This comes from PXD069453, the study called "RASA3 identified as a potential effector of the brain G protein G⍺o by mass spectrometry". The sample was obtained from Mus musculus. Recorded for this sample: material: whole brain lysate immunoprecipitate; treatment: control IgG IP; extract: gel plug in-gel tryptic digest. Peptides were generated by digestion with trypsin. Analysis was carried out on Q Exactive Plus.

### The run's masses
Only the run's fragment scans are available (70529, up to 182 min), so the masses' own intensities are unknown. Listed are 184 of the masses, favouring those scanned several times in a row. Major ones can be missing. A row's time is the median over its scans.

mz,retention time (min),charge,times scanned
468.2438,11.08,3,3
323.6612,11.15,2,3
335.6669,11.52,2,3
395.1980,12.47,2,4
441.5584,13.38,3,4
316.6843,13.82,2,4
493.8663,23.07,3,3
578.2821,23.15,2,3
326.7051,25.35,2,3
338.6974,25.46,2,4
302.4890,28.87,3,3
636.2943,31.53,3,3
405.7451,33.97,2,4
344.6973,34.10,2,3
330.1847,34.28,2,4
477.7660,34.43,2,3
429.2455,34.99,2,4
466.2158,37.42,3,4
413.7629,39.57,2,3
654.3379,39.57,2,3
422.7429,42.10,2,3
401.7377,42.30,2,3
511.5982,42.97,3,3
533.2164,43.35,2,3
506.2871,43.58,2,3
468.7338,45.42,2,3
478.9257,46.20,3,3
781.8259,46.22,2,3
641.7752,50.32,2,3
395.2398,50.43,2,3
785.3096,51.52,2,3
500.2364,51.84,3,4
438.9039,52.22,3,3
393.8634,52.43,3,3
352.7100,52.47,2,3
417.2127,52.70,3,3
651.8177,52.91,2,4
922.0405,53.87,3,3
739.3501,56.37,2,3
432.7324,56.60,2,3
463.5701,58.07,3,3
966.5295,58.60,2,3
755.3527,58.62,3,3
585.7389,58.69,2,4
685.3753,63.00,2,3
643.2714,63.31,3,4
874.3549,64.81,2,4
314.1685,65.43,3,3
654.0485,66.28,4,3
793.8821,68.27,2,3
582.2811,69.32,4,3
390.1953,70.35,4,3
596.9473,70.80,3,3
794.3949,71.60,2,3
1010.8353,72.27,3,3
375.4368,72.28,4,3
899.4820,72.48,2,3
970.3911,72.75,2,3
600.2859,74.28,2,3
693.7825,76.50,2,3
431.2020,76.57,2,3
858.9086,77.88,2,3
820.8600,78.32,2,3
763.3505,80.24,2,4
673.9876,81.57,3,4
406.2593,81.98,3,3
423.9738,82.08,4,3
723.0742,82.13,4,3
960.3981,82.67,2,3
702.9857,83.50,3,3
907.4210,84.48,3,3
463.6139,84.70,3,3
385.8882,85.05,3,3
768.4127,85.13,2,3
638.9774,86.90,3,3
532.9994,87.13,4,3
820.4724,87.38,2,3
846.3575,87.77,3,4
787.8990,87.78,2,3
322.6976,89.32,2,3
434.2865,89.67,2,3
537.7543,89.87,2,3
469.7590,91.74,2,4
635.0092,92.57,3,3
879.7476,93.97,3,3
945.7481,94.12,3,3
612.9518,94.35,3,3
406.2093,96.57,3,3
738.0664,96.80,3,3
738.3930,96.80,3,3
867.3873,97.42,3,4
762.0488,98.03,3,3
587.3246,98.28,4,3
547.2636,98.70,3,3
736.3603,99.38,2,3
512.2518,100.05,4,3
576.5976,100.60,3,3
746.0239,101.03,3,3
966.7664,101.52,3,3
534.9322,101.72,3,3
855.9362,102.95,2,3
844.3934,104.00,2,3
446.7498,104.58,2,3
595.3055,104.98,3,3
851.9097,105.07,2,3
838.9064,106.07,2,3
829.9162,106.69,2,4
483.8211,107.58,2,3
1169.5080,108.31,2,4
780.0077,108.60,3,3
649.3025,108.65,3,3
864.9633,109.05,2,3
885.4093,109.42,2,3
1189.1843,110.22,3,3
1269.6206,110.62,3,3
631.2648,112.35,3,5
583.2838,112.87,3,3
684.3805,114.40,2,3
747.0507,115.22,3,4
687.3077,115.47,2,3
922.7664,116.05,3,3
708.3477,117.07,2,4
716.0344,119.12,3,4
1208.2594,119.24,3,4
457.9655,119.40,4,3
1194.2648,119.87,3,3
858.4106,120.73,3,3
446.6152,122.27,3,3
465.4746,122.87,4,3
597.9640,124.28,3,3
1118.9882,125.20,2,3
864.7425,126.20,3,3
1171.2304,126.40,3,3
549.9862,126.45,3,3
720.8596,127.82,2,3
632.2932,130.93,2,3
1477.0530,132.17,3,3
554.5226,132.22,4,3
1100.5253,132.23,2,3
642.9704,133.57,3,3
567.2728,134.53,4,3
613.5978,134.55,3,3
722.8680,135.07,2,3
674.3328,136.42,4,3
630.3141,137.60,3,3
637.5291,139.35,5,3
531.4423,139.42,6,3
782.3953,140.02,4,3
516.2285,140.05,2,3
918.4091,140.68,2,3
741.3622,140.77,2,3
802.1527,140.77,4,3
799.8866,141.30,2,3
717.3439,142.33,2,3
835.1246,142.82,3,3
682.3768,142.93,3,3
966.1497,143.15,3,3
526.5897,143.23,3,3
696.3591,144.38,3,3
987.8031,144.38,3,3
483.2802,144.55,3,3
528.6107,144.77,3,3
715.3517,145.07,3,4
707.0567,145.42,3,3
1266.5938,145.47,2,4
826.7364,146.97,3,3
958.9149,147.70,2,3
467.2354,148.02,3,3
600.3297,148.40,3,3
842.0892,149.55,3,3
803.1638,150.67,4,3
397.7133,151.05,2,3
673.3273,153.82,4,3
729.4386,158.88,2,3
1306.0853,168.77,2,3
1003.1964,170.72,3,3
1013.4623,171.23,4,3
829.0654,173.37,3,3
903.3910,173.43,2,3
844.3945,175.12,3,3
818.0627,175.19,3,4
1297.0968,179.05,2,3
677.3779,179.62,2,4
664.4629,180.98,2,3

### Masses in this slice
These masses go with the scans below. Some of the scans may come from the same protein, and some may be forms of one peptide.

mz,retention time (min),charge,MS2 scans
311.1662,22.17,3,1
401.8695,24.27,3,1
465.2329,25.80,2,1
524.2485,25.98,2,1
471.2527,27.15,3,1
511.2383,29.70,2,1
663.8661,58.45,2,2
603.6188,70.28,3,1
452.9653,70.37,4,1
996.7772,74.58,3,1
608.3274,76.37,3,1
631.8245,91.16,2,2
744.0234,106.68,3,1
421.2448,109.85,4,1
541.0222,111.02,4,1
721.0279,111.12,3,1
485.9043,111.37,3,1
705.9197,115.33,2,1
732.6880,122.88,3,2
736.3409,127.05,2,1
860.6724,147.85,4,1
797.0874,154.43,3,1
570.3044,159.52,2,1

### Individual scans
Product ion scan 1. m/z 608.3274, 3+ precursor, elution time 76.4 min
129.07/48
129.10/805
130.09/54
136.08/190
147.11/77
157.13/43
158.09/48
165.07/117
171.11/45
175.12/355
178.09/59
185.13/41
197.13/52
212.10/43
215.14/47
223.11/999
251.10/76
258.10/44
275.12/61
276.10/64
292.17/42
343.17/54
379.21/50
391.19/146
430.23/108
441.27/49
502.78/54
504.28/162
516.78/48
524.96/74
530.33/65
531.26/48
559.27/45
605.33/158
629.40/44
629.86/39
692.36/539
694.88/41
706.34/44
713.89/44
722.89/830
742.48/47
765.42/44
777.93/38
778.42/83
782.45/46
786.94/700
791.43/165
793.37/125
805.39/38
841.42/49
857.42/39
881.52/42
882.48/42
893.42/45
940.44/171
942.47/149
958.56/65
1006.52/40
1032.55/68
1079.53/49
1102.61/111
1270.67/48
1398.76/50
ID: SYKGERPTLVSTLTDR, probability 99%
Protein: [F-actin]-monooxygenase MICAL3 (Mical3, Q8CJ19)
What each peak is:
  136.08 imm Y
  158.09 y(1)-NH3
  175.12 y(1)
  197.13 internal-TL-H2O
  215.14 internal-TL
  223.11 a(2)
  251.10 b(2)
  292.17 internal-YK
  343.17 internal-GER
  391.19 y(3)
  504.28 y(4)
  516.78 b(9)(2+)
  524.96 y(14)(3+)
  605.33 y(5)
  629.86 y(11)(2+)
  692.36 y(6)
  713.89 y(13)-H2O(2+)
  722.89 y(13)(2+)
  777.93 y(14)-H2O(2+)
  778.42 y(14)-NH3(2+)
  786.94 y(14)(2+)
  791.43 y(7)
  1032.55 b(9)
  1102.61 y(10)

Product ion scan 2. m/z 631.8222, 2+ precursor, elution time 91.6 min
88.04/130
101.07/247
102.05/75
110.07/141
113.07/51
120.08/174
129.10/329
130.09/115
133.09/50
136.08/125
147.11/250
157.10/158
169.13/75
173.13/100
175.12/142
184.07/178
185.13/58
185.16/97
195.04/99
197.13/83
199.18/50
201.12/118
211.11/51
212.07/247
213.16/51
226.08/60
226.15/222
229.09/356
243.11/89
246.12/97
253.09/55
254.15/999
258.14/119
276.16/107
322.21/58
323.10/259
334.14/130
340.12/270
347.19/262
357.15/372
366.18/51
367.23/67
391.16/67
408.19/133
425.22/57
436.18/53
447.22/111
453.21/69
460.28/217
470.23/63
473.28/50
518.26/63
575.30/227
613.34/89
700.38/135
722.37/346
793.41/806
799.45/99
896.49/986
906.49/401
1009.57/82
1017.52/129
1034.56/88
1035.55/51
ID: NNQLAFDIAEK, probability 99%
Protein: [F-actin]-monooxygenase MICAL3 (Mical3, Q8CJ19)
What each peak is:
  88.04 imm D
  101.07 imm Q
  102.05 imm E
  120.08 imm F
  129.10 y(1)-H2O
  130.09 y(1)-NH3
  147.11 y(1)
  185.13 internal-LA
  212.07 b(2)-NH3
  229.09 b(2)
  243.11 internal-NQ
  258.14 y(2)-H2O
  276.16 y(2)
  334.14 internal-AFD
  340.12 b(3)-NH3
  347.19 y(3)
  357.15 b(3)
  447.22 internal-LAFD
  453.21 b(4)-NH3
  460.28 y(4)
  470.23 b(4)
  575.30 y(5)
  722.37 y(6)
  793.41 y(7)
  906.49 y(8)
  1017.52 y(9)-NH3
  1034.56 y(9)

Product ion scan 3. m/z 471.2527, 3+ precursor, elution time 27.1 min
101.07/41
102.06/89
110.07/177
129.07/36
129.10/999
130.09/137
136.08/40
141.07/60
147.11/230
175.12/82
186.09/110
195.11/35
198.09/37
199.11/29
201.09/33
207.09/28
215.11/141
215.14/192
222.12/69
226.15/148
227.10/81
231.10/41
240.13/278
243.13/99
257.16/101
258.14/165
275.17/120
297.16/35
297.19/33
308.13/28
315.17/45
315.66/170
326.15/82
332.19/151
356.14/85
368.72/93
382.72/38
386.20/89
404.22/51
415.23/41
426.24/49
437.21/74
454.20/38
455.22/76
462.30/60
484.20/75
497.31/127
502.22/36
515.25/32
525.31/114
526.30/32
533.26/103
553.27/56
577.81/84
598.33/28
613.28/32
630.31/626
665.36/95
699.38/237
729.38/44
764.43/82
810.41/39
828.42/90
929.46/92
ID: EKPKAEVPEEQK, probability 99%
Protein: [F-actin]-monooxygenase MICAL3 (Mical3, Q8CJ19)
What each peak is:
  101.07 imm Q
  102.06 a(1)
  129.10 y(1)-H2O
  130.09 y(1)-NH3
  147.11 y(1)
  240.13 b(2)-H2O
  257.16 y(2)-H2O
  258.14 b(2)
  275.17 y(2)
  297.19 internal-PKA
  315.66 y(5)(2+)
  356.14 internal-PEE
  382.72 b(7)-H2O(2+)
  386.20 y(3)-H2O
  404.22 y(3)
  426.24 internal-PKAE
  484.20 internal-PEEQ
  515.25 y(4)-H2O
  525.31 internal-PKAEV
  533.26 y(4)
  577.81 y(10)(2+)
  613.28 y(5)-NH3
  630.31 y(5)
  665.36 b(6)-H2O
  729.38 y(6)
  764.43 b(7)-H2O
  929.46 y(8)

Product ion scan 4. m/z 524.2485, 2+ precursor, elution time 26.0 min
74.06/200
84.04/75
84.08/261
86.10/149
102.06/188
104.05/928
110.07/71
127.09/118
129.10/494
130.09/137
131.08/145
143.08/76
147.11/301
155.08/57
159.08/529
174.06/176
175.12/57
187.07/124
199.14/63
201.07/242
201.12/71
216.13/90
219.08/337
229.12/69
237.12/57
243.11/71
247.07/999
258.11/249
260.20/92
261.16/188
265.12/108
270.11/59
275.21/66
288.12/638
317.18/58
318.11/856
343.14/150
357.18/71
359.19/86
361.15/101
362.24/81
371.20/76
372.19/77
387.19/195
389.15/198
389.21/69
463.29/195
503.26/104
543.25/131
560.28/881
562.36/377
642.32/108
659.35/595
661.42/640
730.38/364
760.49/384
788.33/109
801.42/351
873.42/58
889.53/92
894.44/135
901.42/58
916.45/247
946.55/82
ID: MDAAVGNQNK, probability 99%
Protein: [F-actin]-monooxygenase MICAL3 (Mical3, Q8CJ19)
What each peak is:
  84.04 imm Q-NH3
  84.08 imm K-NH3
  104.05 imm M
  129.10 y(1)-H2O
  130.09 y(1)-NH3
  143.08 internal-AA
  147.11 y(1)
  159.08 internal-DA-CO
  187.07 internal-DA
  219.08 a(2)
  243.11 internal-NQ
  247.07 b(2)
  258.11 internal-DAA
  261.16 y(2)
  318.11 b(3)
  357.18 internal-DAAV
  361.15 a(4)
  371.20 y(3)-H2O
  372.19 y(3)-NH3
  389.15 b(4)
  389.21 y(3)
  503.26 y(4)
  543.25 y(5)-NH3
  560.28 y(5)
  642.32 y(6)-NH3
  659.35 y(6)
  730.38 y(7)
  801.42 y(8)
  916.45 y(9)

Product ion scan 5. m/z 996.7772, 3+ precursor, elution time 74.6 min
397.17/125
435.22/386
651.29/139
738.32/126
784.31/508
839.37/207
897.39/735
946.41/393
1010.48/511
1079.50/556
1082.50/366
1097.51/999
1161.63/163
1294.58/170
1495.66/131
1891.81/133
ID: HEATSEEILSPPSDSGGPDGSVTSSEGSSGK, probability 90%
Protein: [F-actin]-monooxygenase MICAL3 (Mical3, Q8CJ19)
What each peak is:
  397.17 internal-PPSD
  435.22 y(5)
  651.29 y(7)
  738.32 y(8)
  784.31 b(7)
  839.37 y(9)
  897.39 b(8)
  946.41 y(21)(2+)
  1010.48 b(9)
  1079.50 b(10)-H2O
  1082.50 y(12)
  1097.51 b(10)
  1294.58 y(14)
  1495.66 y(17)
  1891.81 y(21)

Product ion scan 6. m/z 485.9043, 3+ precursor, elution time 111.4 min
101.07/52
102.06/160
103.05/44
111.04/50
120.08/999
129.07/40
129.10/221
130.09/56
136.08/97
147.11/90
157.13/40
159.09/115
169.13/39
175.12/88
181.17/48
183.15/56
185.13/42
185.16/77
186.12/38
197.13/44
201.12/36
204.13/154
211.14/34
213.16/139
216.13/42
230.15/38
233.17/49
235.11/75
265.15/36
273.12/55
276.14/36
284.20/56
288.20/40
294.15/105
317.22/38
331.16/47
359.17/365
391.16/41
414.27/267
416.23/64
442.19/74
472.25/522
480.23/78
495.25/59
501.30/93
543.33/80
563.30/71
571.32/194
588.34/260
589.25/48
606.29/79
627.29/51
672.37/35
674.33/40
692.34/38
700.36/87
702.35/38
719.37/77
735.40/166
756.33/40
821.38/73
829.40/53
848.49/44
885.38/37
ID: RSDLVEEFWM(ox)K, probability 99%
Protein: [F-actin]-monooxygenase MICAL3 (Mical3, Q8CJ19)
What each peak is:
  102.06 imm E
  120.08 imm F
  129.10 y(1)-H2O
  130.09 y(1)-NH3
  147.11 y(1)
  159.09 imm W
  185.16 internal-LV-CO
  213.16 internal-LV
  230.15 y(2)-CH4SO
  276.14 y(2)-H2O
  294.15 y(2)
  359.17 b(3)
  416.23 y(3)-CH4SO
  472.25 b(4)
  480.23 y(3)
  543.33 a(5)
  563.30 y(4)-CH4SO
  571.32 b(5)
  627.29 y(4)
  672.37 a(6)
  692.34 y(5)-CH4SO
  700.36 b(6)
  756.33 y(5)
  821.38 y(6)-CH4SO
  829.40 b(7)
  885.38 y(6)

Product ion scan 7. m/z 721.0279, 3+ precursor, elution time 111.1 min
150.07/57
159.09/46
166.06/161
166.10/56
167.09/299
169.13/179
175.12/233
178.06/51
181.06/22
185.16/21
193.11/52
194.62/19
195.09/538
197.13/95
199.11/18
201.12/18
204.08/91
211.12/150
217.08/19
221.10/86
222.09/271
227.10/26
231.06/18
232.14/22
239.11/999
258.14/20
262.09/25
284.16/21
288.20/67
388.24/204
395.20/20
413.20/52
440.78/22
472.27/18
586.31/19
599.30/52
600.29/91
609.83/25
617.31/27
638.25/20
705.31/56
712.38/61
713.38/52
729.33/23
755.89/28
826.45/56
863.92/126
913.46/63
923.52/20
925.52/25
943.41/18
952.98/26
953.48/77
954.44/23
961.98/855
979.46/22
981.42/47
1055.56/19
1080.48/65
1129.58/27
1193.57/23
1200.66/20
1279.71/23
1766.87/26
ID: THPVSEYEFEVIIGGDGRR, probability 90%
Protein: [F-actin]-monooxygenase MICAL3 (Mical3, Q8CJ19)
What each peak is:
  169.13 internal-PV-CO
  175.12 y(1)
  194.62 y(3)(2+)
  197.13 internal-PV
  211.12 a(2)
  217.08 internal-SE
  221.10 b(2)-H2O
  239.11 b(2)
  284.16 internal-PVS
  388.24 y(3)
  413.20 internal-PVSE
  599.30 y(6)-H2O
  600.29 y(6)-NH3
  609.83 y(11)(2+)
  617.31 y(6)
  705.31 internal-PVSEYE
  712.38 y(7)-H2O
  755.89 y(13)(2+)
  826.45 y(8)-NH3
  863.92 y(15)(2+)
  913.46 y(16)(2+)
  925.52 y(9)-NH3
  943.41 b(8)
  952.98 y(17)-H2O(2+)
  961.98 y(17)(2+)

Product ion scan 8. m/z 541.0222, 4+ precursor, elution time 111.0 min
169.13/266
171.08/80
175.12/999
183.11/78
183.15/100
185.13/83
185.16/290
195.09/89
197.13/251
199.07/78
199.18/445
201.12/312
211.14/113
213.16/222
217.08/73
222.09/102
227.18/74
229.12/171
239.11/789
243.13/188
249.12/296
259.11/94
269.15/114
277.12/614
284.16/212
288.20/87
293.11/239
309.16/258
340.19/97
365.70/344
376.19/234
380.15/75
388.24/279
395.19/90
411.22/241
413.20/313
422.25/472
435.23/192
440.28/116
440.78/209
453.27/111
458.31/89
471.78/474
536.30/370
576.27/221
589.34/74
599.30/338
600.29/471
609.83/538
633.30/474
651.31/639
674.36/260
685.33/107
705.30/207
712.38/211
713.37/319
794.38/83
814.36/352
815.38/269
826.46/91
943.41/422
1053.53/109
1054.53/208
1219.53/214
Same neutral mass as scan 7, at another charge and at about the same time. Shared peaks include that scan's b(2), b(8), y(1), y(3) and y(11)(2+).
ID: THPVSEYEFEVIIGGDGRR, probability 99%
Protein: [F-actin]-monooxygenase MICAL3 (Mical3, Q8CJ19)
What each peak is:
  169.13 internal-PV-CO
  175.12 y(1)
  185.16 internal-VI-CO
  197.13 internal-PV
  199.07 internal-SE-H2O
  199.18 internal-II-CO
  201.12 internal-EV-CO
  213.16 internal-VI
  217.08 internal-SE
  227.18 internal-II
  229.12 internal-EV
  239.11 b(2)
  243.13 y(4)-H2O(2+)
  249.12 internal-EF-CO
  259.11 internal-EF-H2O
  277.12 internal-EF
  284.16 internal-PVS
  293.11 internal-EY
  309.16 y(6)(2+)
  365.70 y(7)(2+)
  376.19 internal-FEV
  380.15 internal-SEY
  388.24 y(3)
  413.20 internal-PVSE
  422.25 y(8)(2+)
  435.23 b(4)
  471.78 y(9)(2+)
  536.30 y(10)(2+)
  576.27 internal-PVSEY
  599.30 y(6)-H2O
  600.29 y(6)-NH3
  609.83 y(11)(2+)
  633.30 b(6)-H2O
  651.31 b(6)
  674.36 y(12)(2+)
  705.30 internal-PVSEYE
  712.38 y(7)-H2O
  713.37 y(7)-NH3
  814.36 b(7)
  826.46 y(8)-NH3
  943.41 b(8)
  1219.53 b(10)

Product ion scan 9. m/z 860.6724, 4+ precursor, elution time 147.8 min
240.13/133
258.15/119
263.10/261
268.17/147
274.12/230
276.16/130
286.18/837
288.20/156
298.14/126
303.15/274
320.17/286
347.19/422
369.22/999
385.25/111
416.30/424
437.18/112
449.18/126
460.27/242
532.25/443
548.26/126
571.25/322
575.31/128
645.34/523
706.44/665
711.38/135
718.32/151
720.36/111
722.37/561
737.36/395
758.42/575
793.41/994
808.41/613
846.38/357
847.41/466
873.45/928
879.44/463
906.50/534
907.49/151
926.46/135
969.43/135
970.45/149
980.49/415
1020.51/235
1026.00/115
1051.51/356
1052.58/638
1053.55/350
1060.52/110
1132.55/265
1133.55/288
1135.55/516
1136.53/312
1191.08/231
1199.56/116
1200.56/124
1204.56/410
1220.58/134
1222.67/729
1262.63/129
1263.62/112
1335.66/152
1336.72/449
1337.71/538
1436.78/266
Compared with scan 2, this peptide measures about 2177.03 Da heavier. Shared peaks include scan 2's y(2), y(3), y(4), y(5), y(6), y(7) and y(8).
ID: YRPDLIDFDSLDEQNVEKNNQLAFDIAEK, probability 99%
Protein: [F-actin]-monooxygenase MICAL3 (Mical3, Q8CJ19)
What each peak is:
  258.15 y(2)-H2O
  276.16 y(2)
  303.15 b(2)-NH3
  320.17 b(2)
  347.19 y(3)
  460.27 y(4)
  532.25 b(4)
  575.31 y(5)
  645.34 b(5)
  722.37 y(6)
  758.42 b(6)
  793.41 y(7)
  873.45 b(7)
  906.50 y(8)
  1020.51 b(8)
  1135.55 b(9)
  1204.56 b(10)-H2O
  1262.63 y(11)
  1335.66 b(11)

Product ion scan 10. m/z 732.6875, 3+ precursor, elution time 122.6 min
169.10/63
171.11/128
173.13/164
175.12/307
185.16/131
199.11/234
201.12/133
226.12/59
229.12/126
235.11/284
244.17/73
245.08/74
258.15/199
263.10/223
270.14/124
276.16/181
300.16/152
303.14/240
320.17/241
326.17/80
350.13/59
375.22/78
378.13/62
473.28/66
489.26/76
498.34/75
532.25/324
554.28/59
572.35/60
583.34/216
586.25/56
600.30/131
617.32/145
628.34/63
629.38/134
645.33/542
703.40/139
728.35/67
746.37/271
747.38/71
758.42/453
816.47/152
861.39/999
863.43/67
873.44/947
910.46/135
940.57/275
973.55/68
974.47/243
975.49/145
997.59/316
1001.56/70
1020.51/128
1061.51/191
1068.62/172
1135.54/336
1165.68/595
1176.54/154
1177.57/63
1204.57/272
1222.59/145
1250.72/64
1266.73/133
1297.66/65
Relative to scan 9, this peptide measures about 1243.62 Da lighter. Recurring here: scan 9's b(2), b(4), b(5), b(6), b(7), b(8), b(9) and y(2).
ID: YRPDLIDFDSLDEQNVEK, probability 99%
Protein: [F-actin]-monooxygenase MICAL3 (Mical3, Q8CJ19)
What each peak is:
  173.13 internal-SL-CO
  201.12 internal-SL
  229.12 internal-DL
  235.11 internal-DF-CO
  245.08 internal-DE
  258.15 y(2)-H2O
  263.10 internal-DF
  276.16 y(2)
  300.16 y(5)-H2O(2+)
  303.14 b(2)-NH3
  320.17 b(2)
  326.17 internal-PDL
  350.13 internal-FDS
  375.22 y(3)
  378.13 internal-DFD
  489.26 y(4)
  532.25 b(4)
  554.28 internal-PDLID
  600.30 y(5)-NH3
  617.32 y(5)
  645.33 b(5)
  728.35 y(6)-H2O
  746.37 y(6)
  758.42 b(6)
  861.39 y(7)
  873.44 b(7)
  974.47 y(8)
  1020.51 b(8)
  1061.51 y(9)
  1135.54 b(9)
  1176.54 y(10)
  1204.57 b(10)-H2O

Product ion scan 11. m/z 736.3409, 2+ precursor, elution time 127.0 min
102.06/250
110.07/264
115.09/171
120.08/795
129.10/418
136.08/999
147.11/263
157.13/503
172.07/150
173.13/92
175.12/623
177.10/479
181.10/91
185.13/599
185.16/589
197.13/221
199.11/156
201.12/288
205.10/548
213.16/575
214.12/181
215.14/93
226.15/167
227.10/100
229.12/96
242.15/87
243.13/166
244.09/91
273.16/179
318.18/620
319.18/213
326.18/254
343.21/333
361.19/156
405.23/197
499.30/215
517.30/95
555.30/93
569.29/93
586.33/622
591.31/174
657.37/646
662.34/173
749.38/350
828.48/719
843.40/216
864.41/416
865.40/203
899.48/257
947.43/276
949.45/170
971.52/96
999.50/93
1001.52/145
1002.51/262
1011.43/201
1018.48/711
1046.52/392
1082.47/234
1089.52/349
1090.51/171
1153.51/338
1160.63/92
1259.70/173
ID: GFLAAM(ox)DSAWMVR via the M+1 peak, probability 90%
Protein: [F-actin]-monooxygenase MICAL3 (Mical3, Q8CJ19)
What each peak is:
  120.08 imm F
  175.12 y(1)
  177.10 a(2)
  205.10 b(2)
  318.18 b(3)
  405.23 y(3)
  591.31 y(4)
  662.34 y(5)
  749.38 y(6)
  864.41 y(7)
  1011.43 y(8)
  1018.48 y(9)-CH4SO
  1082.47 y(9)
  1089.52 y(10)-CH4SO
  1153.51 y(10)

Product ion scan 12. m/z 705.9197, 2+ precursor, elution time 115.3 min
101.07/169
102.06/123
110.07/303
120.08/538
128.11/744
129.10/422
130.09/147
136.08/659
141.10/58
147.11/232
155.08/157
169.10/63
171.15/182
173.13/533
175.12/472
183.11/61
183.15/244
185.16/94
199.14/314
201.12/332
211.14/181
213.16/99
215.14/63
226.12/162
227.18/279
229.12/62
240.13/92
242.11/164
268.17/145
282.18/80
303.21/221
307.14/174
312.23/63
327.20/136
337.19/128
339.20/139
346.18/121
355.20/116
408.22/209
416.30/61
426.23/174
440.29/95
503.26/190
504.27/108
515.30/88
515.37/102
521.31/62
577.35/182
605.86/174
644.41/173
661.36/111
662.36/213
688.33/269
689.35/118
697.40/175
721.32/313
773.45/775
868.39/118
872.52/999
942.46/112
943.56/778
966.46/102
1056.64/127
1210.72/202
ID: LSGPLAVEEVLKR, probability 99%
Protein: [F-actin]-monooxygenase MICAL3 (Mical3, Q8CJ19)
What each peak is:
  102.06 imm E
  155.08 internal-GP
  173.13 a(2)
  175.12 y(1)
  183.11 b(2)-H2O
  183.15 internal-PL-CO
  185.16 internal-VL-CO
  201.12 b(2)
  211.14 internal-PL
  213.16 internal-VL
  229.12 internal-VE
  240.13 b(3)-H2O
  242.11 internal-SGP
  268.17 internal-GPL
  282.18 internal-PLA
  303.21 y(2)
  327.20 a(4)
  337.19 b(4)-H2O
  339.20 internal-GPLA
  355.20 b(4)
  416.30 y(3)
  515.37 y(4)
  521.31 b(6)-H2O
  577.35 y(10)(2+)
  605.86 y(11)(2+)
  644.41 y(5)
  773.45 y(6)
  872.52 y(7)
  943.56 y(8)
  1056.64 y(9)
  1210.72 y(11)

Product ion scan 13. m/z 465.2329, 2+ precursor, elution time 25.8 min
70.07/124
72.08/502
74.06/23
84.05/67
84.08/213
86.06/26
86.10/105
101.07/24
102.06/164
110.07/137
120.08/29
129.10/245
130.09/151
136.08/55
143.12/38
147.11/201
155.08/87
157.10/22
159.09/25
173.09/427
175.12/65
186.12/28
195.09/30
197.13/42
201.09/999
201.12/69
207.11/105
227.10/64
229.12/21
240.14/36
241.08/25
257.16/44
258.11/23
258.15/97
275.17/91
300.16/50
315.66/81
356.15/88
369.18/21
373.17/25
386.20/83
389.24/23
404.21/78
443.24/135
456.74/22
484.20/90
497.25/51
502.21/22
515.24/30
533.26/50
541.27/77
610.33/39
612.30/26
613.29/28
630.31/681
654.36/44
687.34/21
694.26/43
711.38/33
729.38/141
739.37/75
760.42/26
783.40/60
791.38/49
Relative to scan 3, this peptide measures about 482.29 Da lighter. The peaks in common include scan 3's y(1), y(2), y(3), y(4), y(5), y(5)(2+) and y(6).
ID: AEVPEEQK, probability 99%
Protein: [F-actin]-monooxygenase MICAL3 (Mical3, Q8CJ19)
What each peak is:
  70.07 imm P
  72.08 imm V
  84.05 imm E-H2O
  84.08 imm K-NH3
  101.07 imm Q
  102.06 imm E
  129.10 y(1)-H2O
  130.09 y(1)-NH3
  147.11 y(1)
  173.09 a(2)
  197.13 internal-VP
  201.09 b(2)
  201.12 internal-EV-CO
  227.10 internal-PE
  229.12 internal-EV
  257.16 y(2)-H2O
  258.11 internal-EQ
  258.15 y(2)-NH3
  275.17 y(2)
  300.16 b(3)
  315.66 y(5)(2+)
  356.15 internal-PEE
  386.20 y(3)-H2O
  404.21 y(3)
  484.20 internal-PEEQ
  515.24 y(4)-H2O
  533.26 y(4)
  612.30 y(5)-H2O
  613.29 y(5)-NH3
  630.31 y(5)
  729.38 y(6)

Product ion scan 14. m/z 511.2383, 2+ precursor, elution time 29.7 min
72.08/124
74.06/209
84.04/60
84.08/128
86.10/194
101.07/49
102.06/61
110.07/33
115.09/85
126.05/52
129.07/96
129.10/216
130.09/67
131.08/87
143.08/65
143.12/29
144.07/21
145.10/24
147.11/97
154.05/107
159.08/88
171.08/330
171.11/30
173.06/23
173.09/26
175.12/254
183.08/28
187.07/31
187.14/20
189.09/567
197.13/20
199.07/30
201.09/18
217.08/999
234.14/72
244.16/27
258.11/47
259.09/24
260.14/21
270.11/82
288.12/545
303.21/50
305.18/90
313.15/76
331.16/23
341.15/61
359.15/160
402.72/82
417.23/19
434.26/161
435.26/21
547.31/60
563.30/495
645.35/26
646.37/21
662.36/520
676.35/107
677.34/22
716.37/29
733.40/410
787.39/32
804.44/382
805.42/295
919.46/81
ID: SEEELEASK, probability 99%
Protein: [F-actin]-monooxygenase MICAL3 (Mical3, Q8CJ19)
What each peak is:
  84.04 imm E-H2O
  84.08 imm K-NH3
  86.10 imm L/I
  102.06 imm E
  129.10 y(1)-H2O
  130.09 y(1)-NH3
  147.11 y(1)
  189.09 a(2)
  199.07 b(2)-H2O
  217.08 b(2)
  234.14 y(2)
  305.18 y(3)
  547.31 y(5)
  676.35 y(6)
  787.39 y(7)-H2O
Probably co-isolated: TDAAVEMKR, 2+, precursor 510.76. Ions: y(1) 175.12, b(3) 288.12, y(2) 303.21, b(4) 359.15, y(4) 563.30, y(5) 662.36, y(6) 733.40, y(7) 804.44, y(8) 919.46

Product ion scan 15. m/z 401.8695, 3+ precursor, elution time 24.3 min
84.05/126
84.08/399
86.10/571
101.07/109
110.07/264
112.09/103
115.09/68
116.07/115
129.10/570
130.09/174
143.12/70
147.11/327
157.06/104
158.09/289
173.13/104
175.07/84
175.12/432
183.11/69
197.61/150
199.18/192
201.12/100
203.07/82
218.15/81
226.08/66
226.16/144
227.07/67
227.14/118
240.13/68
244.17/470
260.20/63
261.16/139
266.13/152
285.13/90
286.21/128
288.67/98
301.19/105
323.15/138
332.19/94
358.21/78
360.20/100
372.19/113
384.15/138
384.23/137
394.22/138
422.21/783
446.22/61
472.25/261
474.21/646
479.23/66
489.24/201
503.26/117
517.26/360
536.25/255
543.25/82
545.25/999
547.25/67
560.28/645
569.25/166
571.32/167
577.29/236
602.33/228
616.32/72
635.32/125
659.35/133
Compared with scan 4, this peptide measures about 156.10 Da heavier. Recurring here: that scan's y(1), y(2), y(4), y(5) and y(6). Moved by the same mass: that scan's b(3) to 474.21 (b(4) here), b(4) to 545.25 (b(5) here).
ID: RMDAAVGNQNK, probability 99%
Protein: [F-actin]-monooxygenase MICAL3 (Mical3, Q8CJ19)
What each peak is:
  84.05 imm Q-NH3
  84.08 imm K-NH3
  101.07 imm Q
  112.09 imm R-NH3
  129.10 y(1)-H2O
  130.09 y(1)-NH3
  147.11 y(1)
  261.16 y(2)
  372.19 y(3)-NH3
  446.22 a(4)
  474.21 b(4)
  503.26 y(4)
  517.26 a(5)
  543.25 y(5)-NH3
  545.25 b(5)
  560.28 y(5)
  659.35 y(6)

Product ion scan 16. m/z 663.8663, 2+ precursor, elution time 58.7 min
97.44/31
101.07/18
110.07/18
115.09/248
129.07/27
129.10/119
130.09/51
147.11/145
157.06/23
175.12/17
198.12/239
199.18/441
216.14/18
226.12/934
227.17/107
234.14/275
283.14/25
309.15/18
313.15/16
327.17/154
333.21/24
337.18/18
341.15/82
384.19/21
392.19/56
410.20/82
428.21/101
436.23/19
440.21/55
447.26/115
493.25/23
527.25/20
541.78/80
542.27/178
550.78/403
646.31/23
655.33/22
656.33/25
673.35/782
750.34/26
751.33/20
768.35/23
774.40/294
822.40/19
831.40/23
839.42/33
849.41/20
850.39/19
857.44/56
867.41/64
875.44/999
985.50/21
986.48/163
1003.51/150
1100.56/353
ID: LLPQTTPENVSK, probability 99%
Protein: [F-actin]-monooxygenase MICAL3 (Mical3, Q8CJ19)
What each peak is:
  101.07 imm Q
  129.10 y(1)-H2O
  130.09 y(1)-NH3
  147.11 y(1)
  198.12 internal-PQ-CO
  199.18 a(2)
  216.14 y(2)-H2O
  226.12 internal-PQ
  227.17 b(2)
  234.14 y(2)
  309.15 internal-PQT-H2O
  327.17 internal-PQT
  333.21 y(3)
  337.18 y(6)(2+)
  341.15 internal-PEN
  428.21 internal-PQTT
  440.21 internal-PENV
  447.26 y(4)
  493.25 y(9)-H2O(2+)
  527.25 internal-PENVS
  541.78 y(10)-H2O(2+)
  542.27 y(10)-NH3(2+)
  550.78 y(10)(2+)
  656.33 y(6)-NH3
  673.35 y(6)
  774.40 y(7)
  857.44 y(8)-H2O
  875.44 y(8)
  985.50 y(9)-H2O
  986.48 y(9)-NH3
  1003.51 y(9)
  1100.56 y(10)

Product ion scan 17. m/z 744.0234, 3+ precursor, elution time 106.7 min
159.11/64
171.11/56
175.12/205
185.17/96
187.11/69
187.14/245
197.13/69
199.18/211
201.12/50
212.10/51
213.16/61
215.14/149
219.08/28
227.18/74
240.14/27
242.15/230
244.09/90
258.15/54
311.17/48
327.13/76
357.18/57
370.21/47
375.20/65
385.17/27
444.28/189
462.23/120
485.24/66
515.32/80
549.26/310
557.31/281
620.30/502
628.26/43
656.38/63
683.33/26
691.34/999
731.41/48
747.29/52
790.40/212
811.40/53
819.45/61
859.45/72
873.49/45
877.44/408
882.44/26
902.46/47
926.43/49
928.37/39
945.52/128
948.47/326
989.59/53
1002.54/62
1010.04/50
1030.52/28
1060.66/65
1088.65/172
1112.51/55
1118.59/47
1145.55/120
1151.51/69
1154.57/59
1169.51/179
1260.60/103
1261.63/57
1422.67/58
ID: GALQDGPTADAN(deam)GLASVAASSAER, probability 95%
Protein: [F-actin]-monooxygenase MICAL3 (Mical3, Q8CJ19)
What each peak is:
  159.11 internal-SV-CO
  171.11 internal-GL
  175.12 y(1)
  187.11 internal-SV
  240.14 internal-ASV-H2O
  242.15 b(3)
  244.09 internal-QD
  258.15 internal-ASV
  357.18 internal-LQD
  370.21 b(4)
  375.20 y(3)
  385.17 internal-PTAD
  462.23 y(4)
  485.24 b(5)
  549.26 y(5)
  620.30 y(6)
  691.34 y(7)
  790.40 y(8)
  811.40 b(9)
  877.44 y(9)
  926.43 b(10)
  948.47 y(10)
  1112.51 b(12)
  1118.59 y(12)
  1151.51 b(13)-H2O
  1169.51 b(13)
  1422.67 b(16)-H2O

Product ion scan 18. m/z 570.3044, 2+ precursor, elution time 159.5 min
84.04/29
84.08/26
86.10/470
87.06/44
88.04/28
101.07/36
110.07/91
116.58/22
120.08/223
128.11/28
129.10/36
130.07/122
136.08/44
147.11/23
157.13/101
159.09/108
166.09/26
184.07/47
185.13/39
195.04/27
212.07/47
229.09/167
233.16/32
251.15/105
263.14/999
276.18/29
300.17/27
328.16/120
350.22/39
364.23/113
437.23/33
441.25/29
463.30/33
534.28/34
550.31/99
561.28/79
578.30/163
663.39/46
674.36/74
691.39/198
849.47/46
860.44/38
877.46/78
ID: NNVLHLWPF, probability 99%
Protein: [F-actin]-monooxygenase MICAL3 (Mical3, Q8CJ19) (or a close relative)
What each peak is:
  86.10 imm L/I
  87.06 a(1)
  110.07 imm H
  120.08 imm F
  159.09 imm W
  166.09 y(1)
  212.07 b(2)-NH3
  229.09 b(2)
  251.15 internal-LH
  263.14 y(2)
  300.17 a(3)
  328.16 b(3)
  350.22 internal-VLH
  364.23 internal-LHL
  437.23 internal-HLW
  441.25 b(4)
  463.30 internal-VLHL
  534.28 internal-HLWP
  550.31 a(5)
  561.28 b(5)-NH3
  578.30 b(5)
  674.36 b(6)-NH3
  691.39 b(6)
  849.47 a(7)
  860.44 b(7)-NH3
  877.46 b(7)

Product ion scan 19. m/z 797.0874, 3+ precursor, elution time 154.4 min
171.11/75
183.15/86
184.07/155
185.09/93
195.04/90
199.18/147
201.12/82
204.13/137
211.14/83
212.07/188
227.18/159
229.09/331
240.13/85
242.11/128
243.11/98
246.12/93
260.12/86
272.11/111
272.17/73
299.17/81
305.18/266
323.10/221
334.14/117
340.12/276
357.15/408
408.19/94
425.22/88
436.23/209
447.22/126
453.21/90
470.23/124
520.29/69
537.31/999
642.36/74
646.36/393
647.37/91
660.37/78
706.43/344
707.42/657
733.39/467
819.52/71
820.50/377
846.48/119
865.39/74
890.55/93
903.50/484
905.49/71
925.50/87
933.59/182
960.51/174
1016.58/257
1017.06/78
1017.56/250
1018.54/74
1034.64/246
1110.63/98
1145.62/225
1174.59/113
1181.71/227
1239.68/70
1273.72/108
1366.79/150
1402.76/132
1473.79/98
Relative to scan 2, this peptide measures about 1126.61 Da heavier. Recurring here: scan 2's b(2), b(3) and b(4). Shifted by that mass: scan 2's y(1) to 1273.72 (y(12) here), y(2) to 1402.76 (y(13) here), y(3) to 1473.79 (y(14) here).
ID: NNQLAFDIAEKELGISPIMTGK, probability 99%
Protein: [F-actin]-monooxygenase MICAL3 (Mical3, Q8CJ19)
What each peak is:
  204.13 y(2)
  212.07 b(2)-NH3
  229.09 b(2)
  305.18 y(3)
  334.14 internal-AFD
  340.12 b(3)-NH3
  357.15 b(3)
  436.23 y(4)
  447.22 internal-LAFD
  453.21 b(4)-NH3
  470.23 b(4)
  646.36 y(6)
  733.39 y(7)
  846.48 y(8)
  903.50 y(9)
  960.51 y(18)(2+)
  1016.58 y(10)
  1017.06 y(19)(2+)
  1145.62 y(11)
  1273.72 y(12)
  1402.76 y(13)
  1473.79 y(14)
Probably co-isolated: LLGQFTLIGIPPAPR, 2+, precursor 796.98. Ions: b(2) 227.18, y(2) 272.17, y(5) 537.31, b(6) 660.37, y(7) 707.42, y(8) 820.50, y(9) 933.59, y(10) 1034.64, y(13) 1366.79

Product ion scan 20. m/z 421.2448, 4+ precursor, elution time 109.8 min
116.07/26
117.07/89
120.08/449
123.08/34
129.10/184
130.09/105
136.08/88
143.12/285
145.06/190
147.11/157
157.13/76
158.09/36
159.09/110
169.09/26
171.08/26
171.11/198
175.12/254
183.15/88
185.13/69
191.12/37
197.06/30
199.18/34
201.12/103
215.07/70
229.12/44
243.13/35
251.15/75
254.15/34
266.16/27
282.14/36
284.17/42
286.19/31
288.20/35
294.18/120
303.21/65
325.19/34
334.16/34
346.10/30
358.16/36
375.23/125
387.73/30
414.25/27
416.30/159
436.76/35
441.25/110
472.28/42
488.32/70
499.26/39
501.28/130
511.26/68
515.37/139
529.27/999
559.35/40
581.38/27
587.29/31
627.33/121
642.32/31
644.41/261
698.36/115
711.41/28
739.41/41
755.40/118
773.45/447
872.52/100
Against scan 12, this peptide measures about 271.13 Da heavier. The peaks in common include that scan's y(1), y(2), y(3), y(4), y(5), y(6) and y(7).
ID: DRLSGPLAVEEVLKR, probability 99%
Protein: [F-actin]-monooxygenase MICAL3 (Mical3, Q8CJ19)
What each peak is:
  158.09 y(1)-NH3
  175.12 y(1)
  286.19 y(2)-NH3
  303.21 y(2)
  358.16 internal-VEE
  416.30 y(3)
  436.76 y(7)(2+)
  472.28 y(8)(2+)
  501.28 a(5)
  511.26 b(5)-H2O
  515.37 y(4)
  529.27 b(5)
  644.41 y(5)
  711.41 a(7)
  739.41 b(7)
  773.45 y(6)
  872.52 y(7)

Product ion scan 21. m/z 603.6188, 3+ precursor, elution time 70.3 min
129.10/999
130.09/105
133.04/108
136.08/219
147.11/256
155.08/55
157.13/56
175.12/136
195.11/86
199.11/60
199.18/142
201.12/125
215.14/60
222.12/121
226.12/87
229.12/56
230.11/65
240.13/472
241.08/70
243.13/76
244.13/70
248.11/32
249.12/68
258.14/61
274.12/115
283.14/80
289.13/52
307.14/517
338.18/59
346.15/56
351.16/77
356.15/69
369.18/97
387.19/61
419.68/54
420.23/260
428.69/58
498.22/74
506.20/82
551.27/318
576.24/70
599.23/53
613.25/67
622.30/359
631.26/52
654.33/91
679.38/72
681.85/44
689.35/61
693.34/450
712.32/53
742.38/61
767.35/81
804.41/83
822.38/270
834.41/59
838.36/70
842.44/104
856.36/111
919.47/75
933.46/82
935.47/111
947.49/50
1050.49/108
ID: EKEEDKDLEAAMLC(cam)K, probability 99%
Protein: [F-actin]-monooxygenase MICAL3 (Mical3, Q8CJ19)
What each peak is:
  129.10 y(1)-H2O
  130.09 y(1)-NH3
  133.04 imm C(cam)
  147.11 y(1)
  201.12 internal-DL-CO
  215.14 internal-LE-CO
  229.12 internal-DL
  240.13 b(2)-H2O
  243.13 internal-LE
  244.13 internal-DK
  258.14 b(2)
  274.12 internal-LC(cam)
  289.13 y(2)-H2O
  307.14 y(2)
  369.18 b(3)-H2O
  387.19 b(3)
  420.23 y(3)
  428.69 b(7)-H2O(2+)
  498.22 b(4)-H2O
  551.27 y(4)
  613.25 b(5)-H2O
  622.30 y(5)
  693.34 y(6)
  767.35 y(13)-H2O(2+)
  822.38 y(7)
  856.36 b(7)-H2O
  935.47 y(8)
  1050.49 y(9)

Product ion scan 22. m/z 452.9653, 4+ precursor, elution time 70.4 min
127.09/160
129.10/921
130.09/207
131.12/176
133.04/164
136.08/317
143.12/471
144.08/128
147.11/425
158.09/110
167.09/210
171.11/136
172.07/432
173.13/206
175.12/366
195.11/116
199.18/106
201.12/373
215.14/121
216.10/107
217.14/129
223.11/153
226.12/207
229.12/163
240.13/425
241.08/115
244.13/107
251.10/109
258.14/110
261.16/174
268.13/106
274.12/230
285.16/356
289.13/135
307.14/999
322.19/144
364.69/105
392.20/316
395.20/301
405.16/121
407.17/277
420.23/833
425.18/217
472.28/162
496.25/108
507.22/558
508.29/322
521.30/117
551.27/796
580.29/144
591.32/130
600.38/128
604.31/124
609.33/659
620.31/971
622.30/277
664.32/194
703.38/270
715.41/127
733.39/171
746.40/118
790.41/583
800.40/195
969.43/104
Same neutral mass as scan 21, in a different charge state and at about the same time. Shared peaks include that scan's b(2), y(1), y(2), y(3), y(4) and y(5).
ID: EKEEDKDLEAAMLC(cam)K, probability 90%
Protein: [F-actin]-monooxygenase MICAL3 (Mical3, Q8CJ19)
What each peak is:
  129.10 y(1)-H2O
  130.09 y(1)-NH3
  133.04 imm C(cam)
  147.11 y(1)
  240.13 b(2)-H2O
  258.14 b(2)
  274.12 internal-AAM
  289.13 y(2)-H2O
  307.14 y(2)
  405.16 internal-MLC(cam)
  420.23 y(3)
  551.27 y(4)
  622.30 y(5)
Probably co-isolated: TGHSLLHTLYGR, 3+, precursor 452.24. Ions: y(1) 175.12, y(3) 395.20, b(5) 496.25, y(4) 508.29, b(6) 609.33, b(7) 746.40

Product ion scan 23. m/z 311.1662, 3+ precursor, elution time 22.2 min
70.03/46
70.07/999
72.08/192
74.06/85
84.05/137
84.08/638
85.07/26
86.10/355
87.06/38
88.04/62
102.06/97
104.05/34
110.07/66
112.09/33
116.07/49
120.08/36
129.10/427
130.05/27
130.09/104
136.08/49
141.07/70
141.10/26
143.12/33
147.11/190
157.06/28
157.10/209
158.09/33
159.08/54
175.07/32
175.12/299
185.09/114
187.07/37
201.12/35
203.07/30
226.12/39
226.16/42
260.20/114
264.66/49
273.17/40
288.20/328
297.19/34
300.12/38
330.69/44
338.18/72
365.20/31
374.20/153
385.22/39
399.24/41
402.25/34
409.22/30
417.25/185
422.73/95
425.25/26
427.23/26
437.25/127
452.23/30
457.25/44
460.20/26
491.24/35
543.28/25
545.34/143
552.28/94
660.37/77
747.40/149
ID: SPSDKELR, probability 99%
Protein: [F-actin]-monooxygenase MICAL3 (Mical3, Q8CJ19)
What each peak is:
  70.07 imm P
  84.05 imm E-H2O
  84.08 imm K-NH3
  86.10 imm L/I
  88.04 imm D
  102.06 imm E
  112.09 imm R-NH3
  157.10 a(2)
  158.09 y(1)-NH3
  175.07 internal-SD-CO
  175.12 y(1)
  185.09 b(2)
  203.07 internal-SD
  264.66 y(4)-NH3(2+)
  273.17 y(4)(2+)
  288.20 y(2)
  300.12 internal-PSD
  330.69 y(5)(2+)
  365.20 y(6)-H2O(2+)
  374.20 y(6)(2+)
  399.24 y(3)-H2O
  417.25 y(3)
  422.73 y(7)(2+)
  460.20 internal-SDKE
  545.34 y(4)
  660.37 y(5)
  747.40 y(6)

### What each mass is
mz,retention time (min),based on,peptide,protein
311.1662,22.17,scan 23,SPSDKELR,Mical3
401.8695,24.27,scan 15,RMDAAVGNQNK,Mical3
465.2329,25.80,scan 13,AEVPEEQK,Mical3
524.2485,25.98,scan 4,MDAAVGNQNK,Mical3
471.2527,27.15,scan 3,EKPKAEVPEEQK,Mical3
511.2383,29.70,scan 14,SEEELEASK,Mical3
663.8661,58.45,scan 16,LLPQTTPENVSK,Mical3
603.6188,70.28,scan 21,EKEEDKDLEAAMLC(cam)K,Mical3
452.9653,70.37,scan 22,EKEEDKDLEAAMLC(cam)K,Mical3
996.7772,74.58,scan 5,HEATSEEILSPPSDSGGPDGSVTSSEGSSGK,Mical3
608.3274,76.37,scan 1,SYKGERPTLVSTLTDR,Mical3
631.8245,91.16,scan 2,NNQLAFDIAEK,Mical3
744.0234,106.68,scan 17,GALQDGPTADAN(deam)GLASVAASSAER,Mical3
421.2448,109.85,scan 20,DRLSGPLAVEEVLKR,Mical3
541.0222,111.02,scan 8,THPVSEYEFEVIIGGDGRR,Mical3
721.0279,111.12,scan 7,THPVSEYEFEVIIGGDGRR,Mical3
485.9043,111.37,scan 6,RSDLVEEFWM(ox)K,Mical3
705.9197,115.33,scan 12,LSGPLAVEEVLKR,Mical3
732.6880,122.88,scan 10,YRPDLIDFDSLDEQNVEK,Mical3
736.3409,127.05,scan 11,GFLAAM(ox)DSAWMVR via the M+1 peak,Mical3
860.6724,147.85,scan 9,YRPDLIDFDSLDEQNVEKNNQLAFDIAEK,Mical3
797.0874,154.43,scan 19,NNQLAFDIAEKELGISPIMTGK,Mical3
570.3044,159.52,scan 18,NNVLHLWPF,Mical3 (or a close relative)

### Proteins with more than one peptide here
- Scans 1, 2, 3, 4, 5, 6, 7, 8, 9, 10, 11, 12, 13, 14, 15, 16, 17, 18, 19, 20, 21, 22 and 23: 21 peptides of [F-actin]-monooxygenase MICAL3 (Mical3, Q8CJ19). These scans cover residues 124-132, 208-226, 414-426, 447-458, 560-599, 695-721, 843-866, 977-985, 1201-1212, 1304-1328, 1404-1411, 1656-1686 and 1972-1986 of its 1993 residues. 1 of the peptides could also come from a close relative.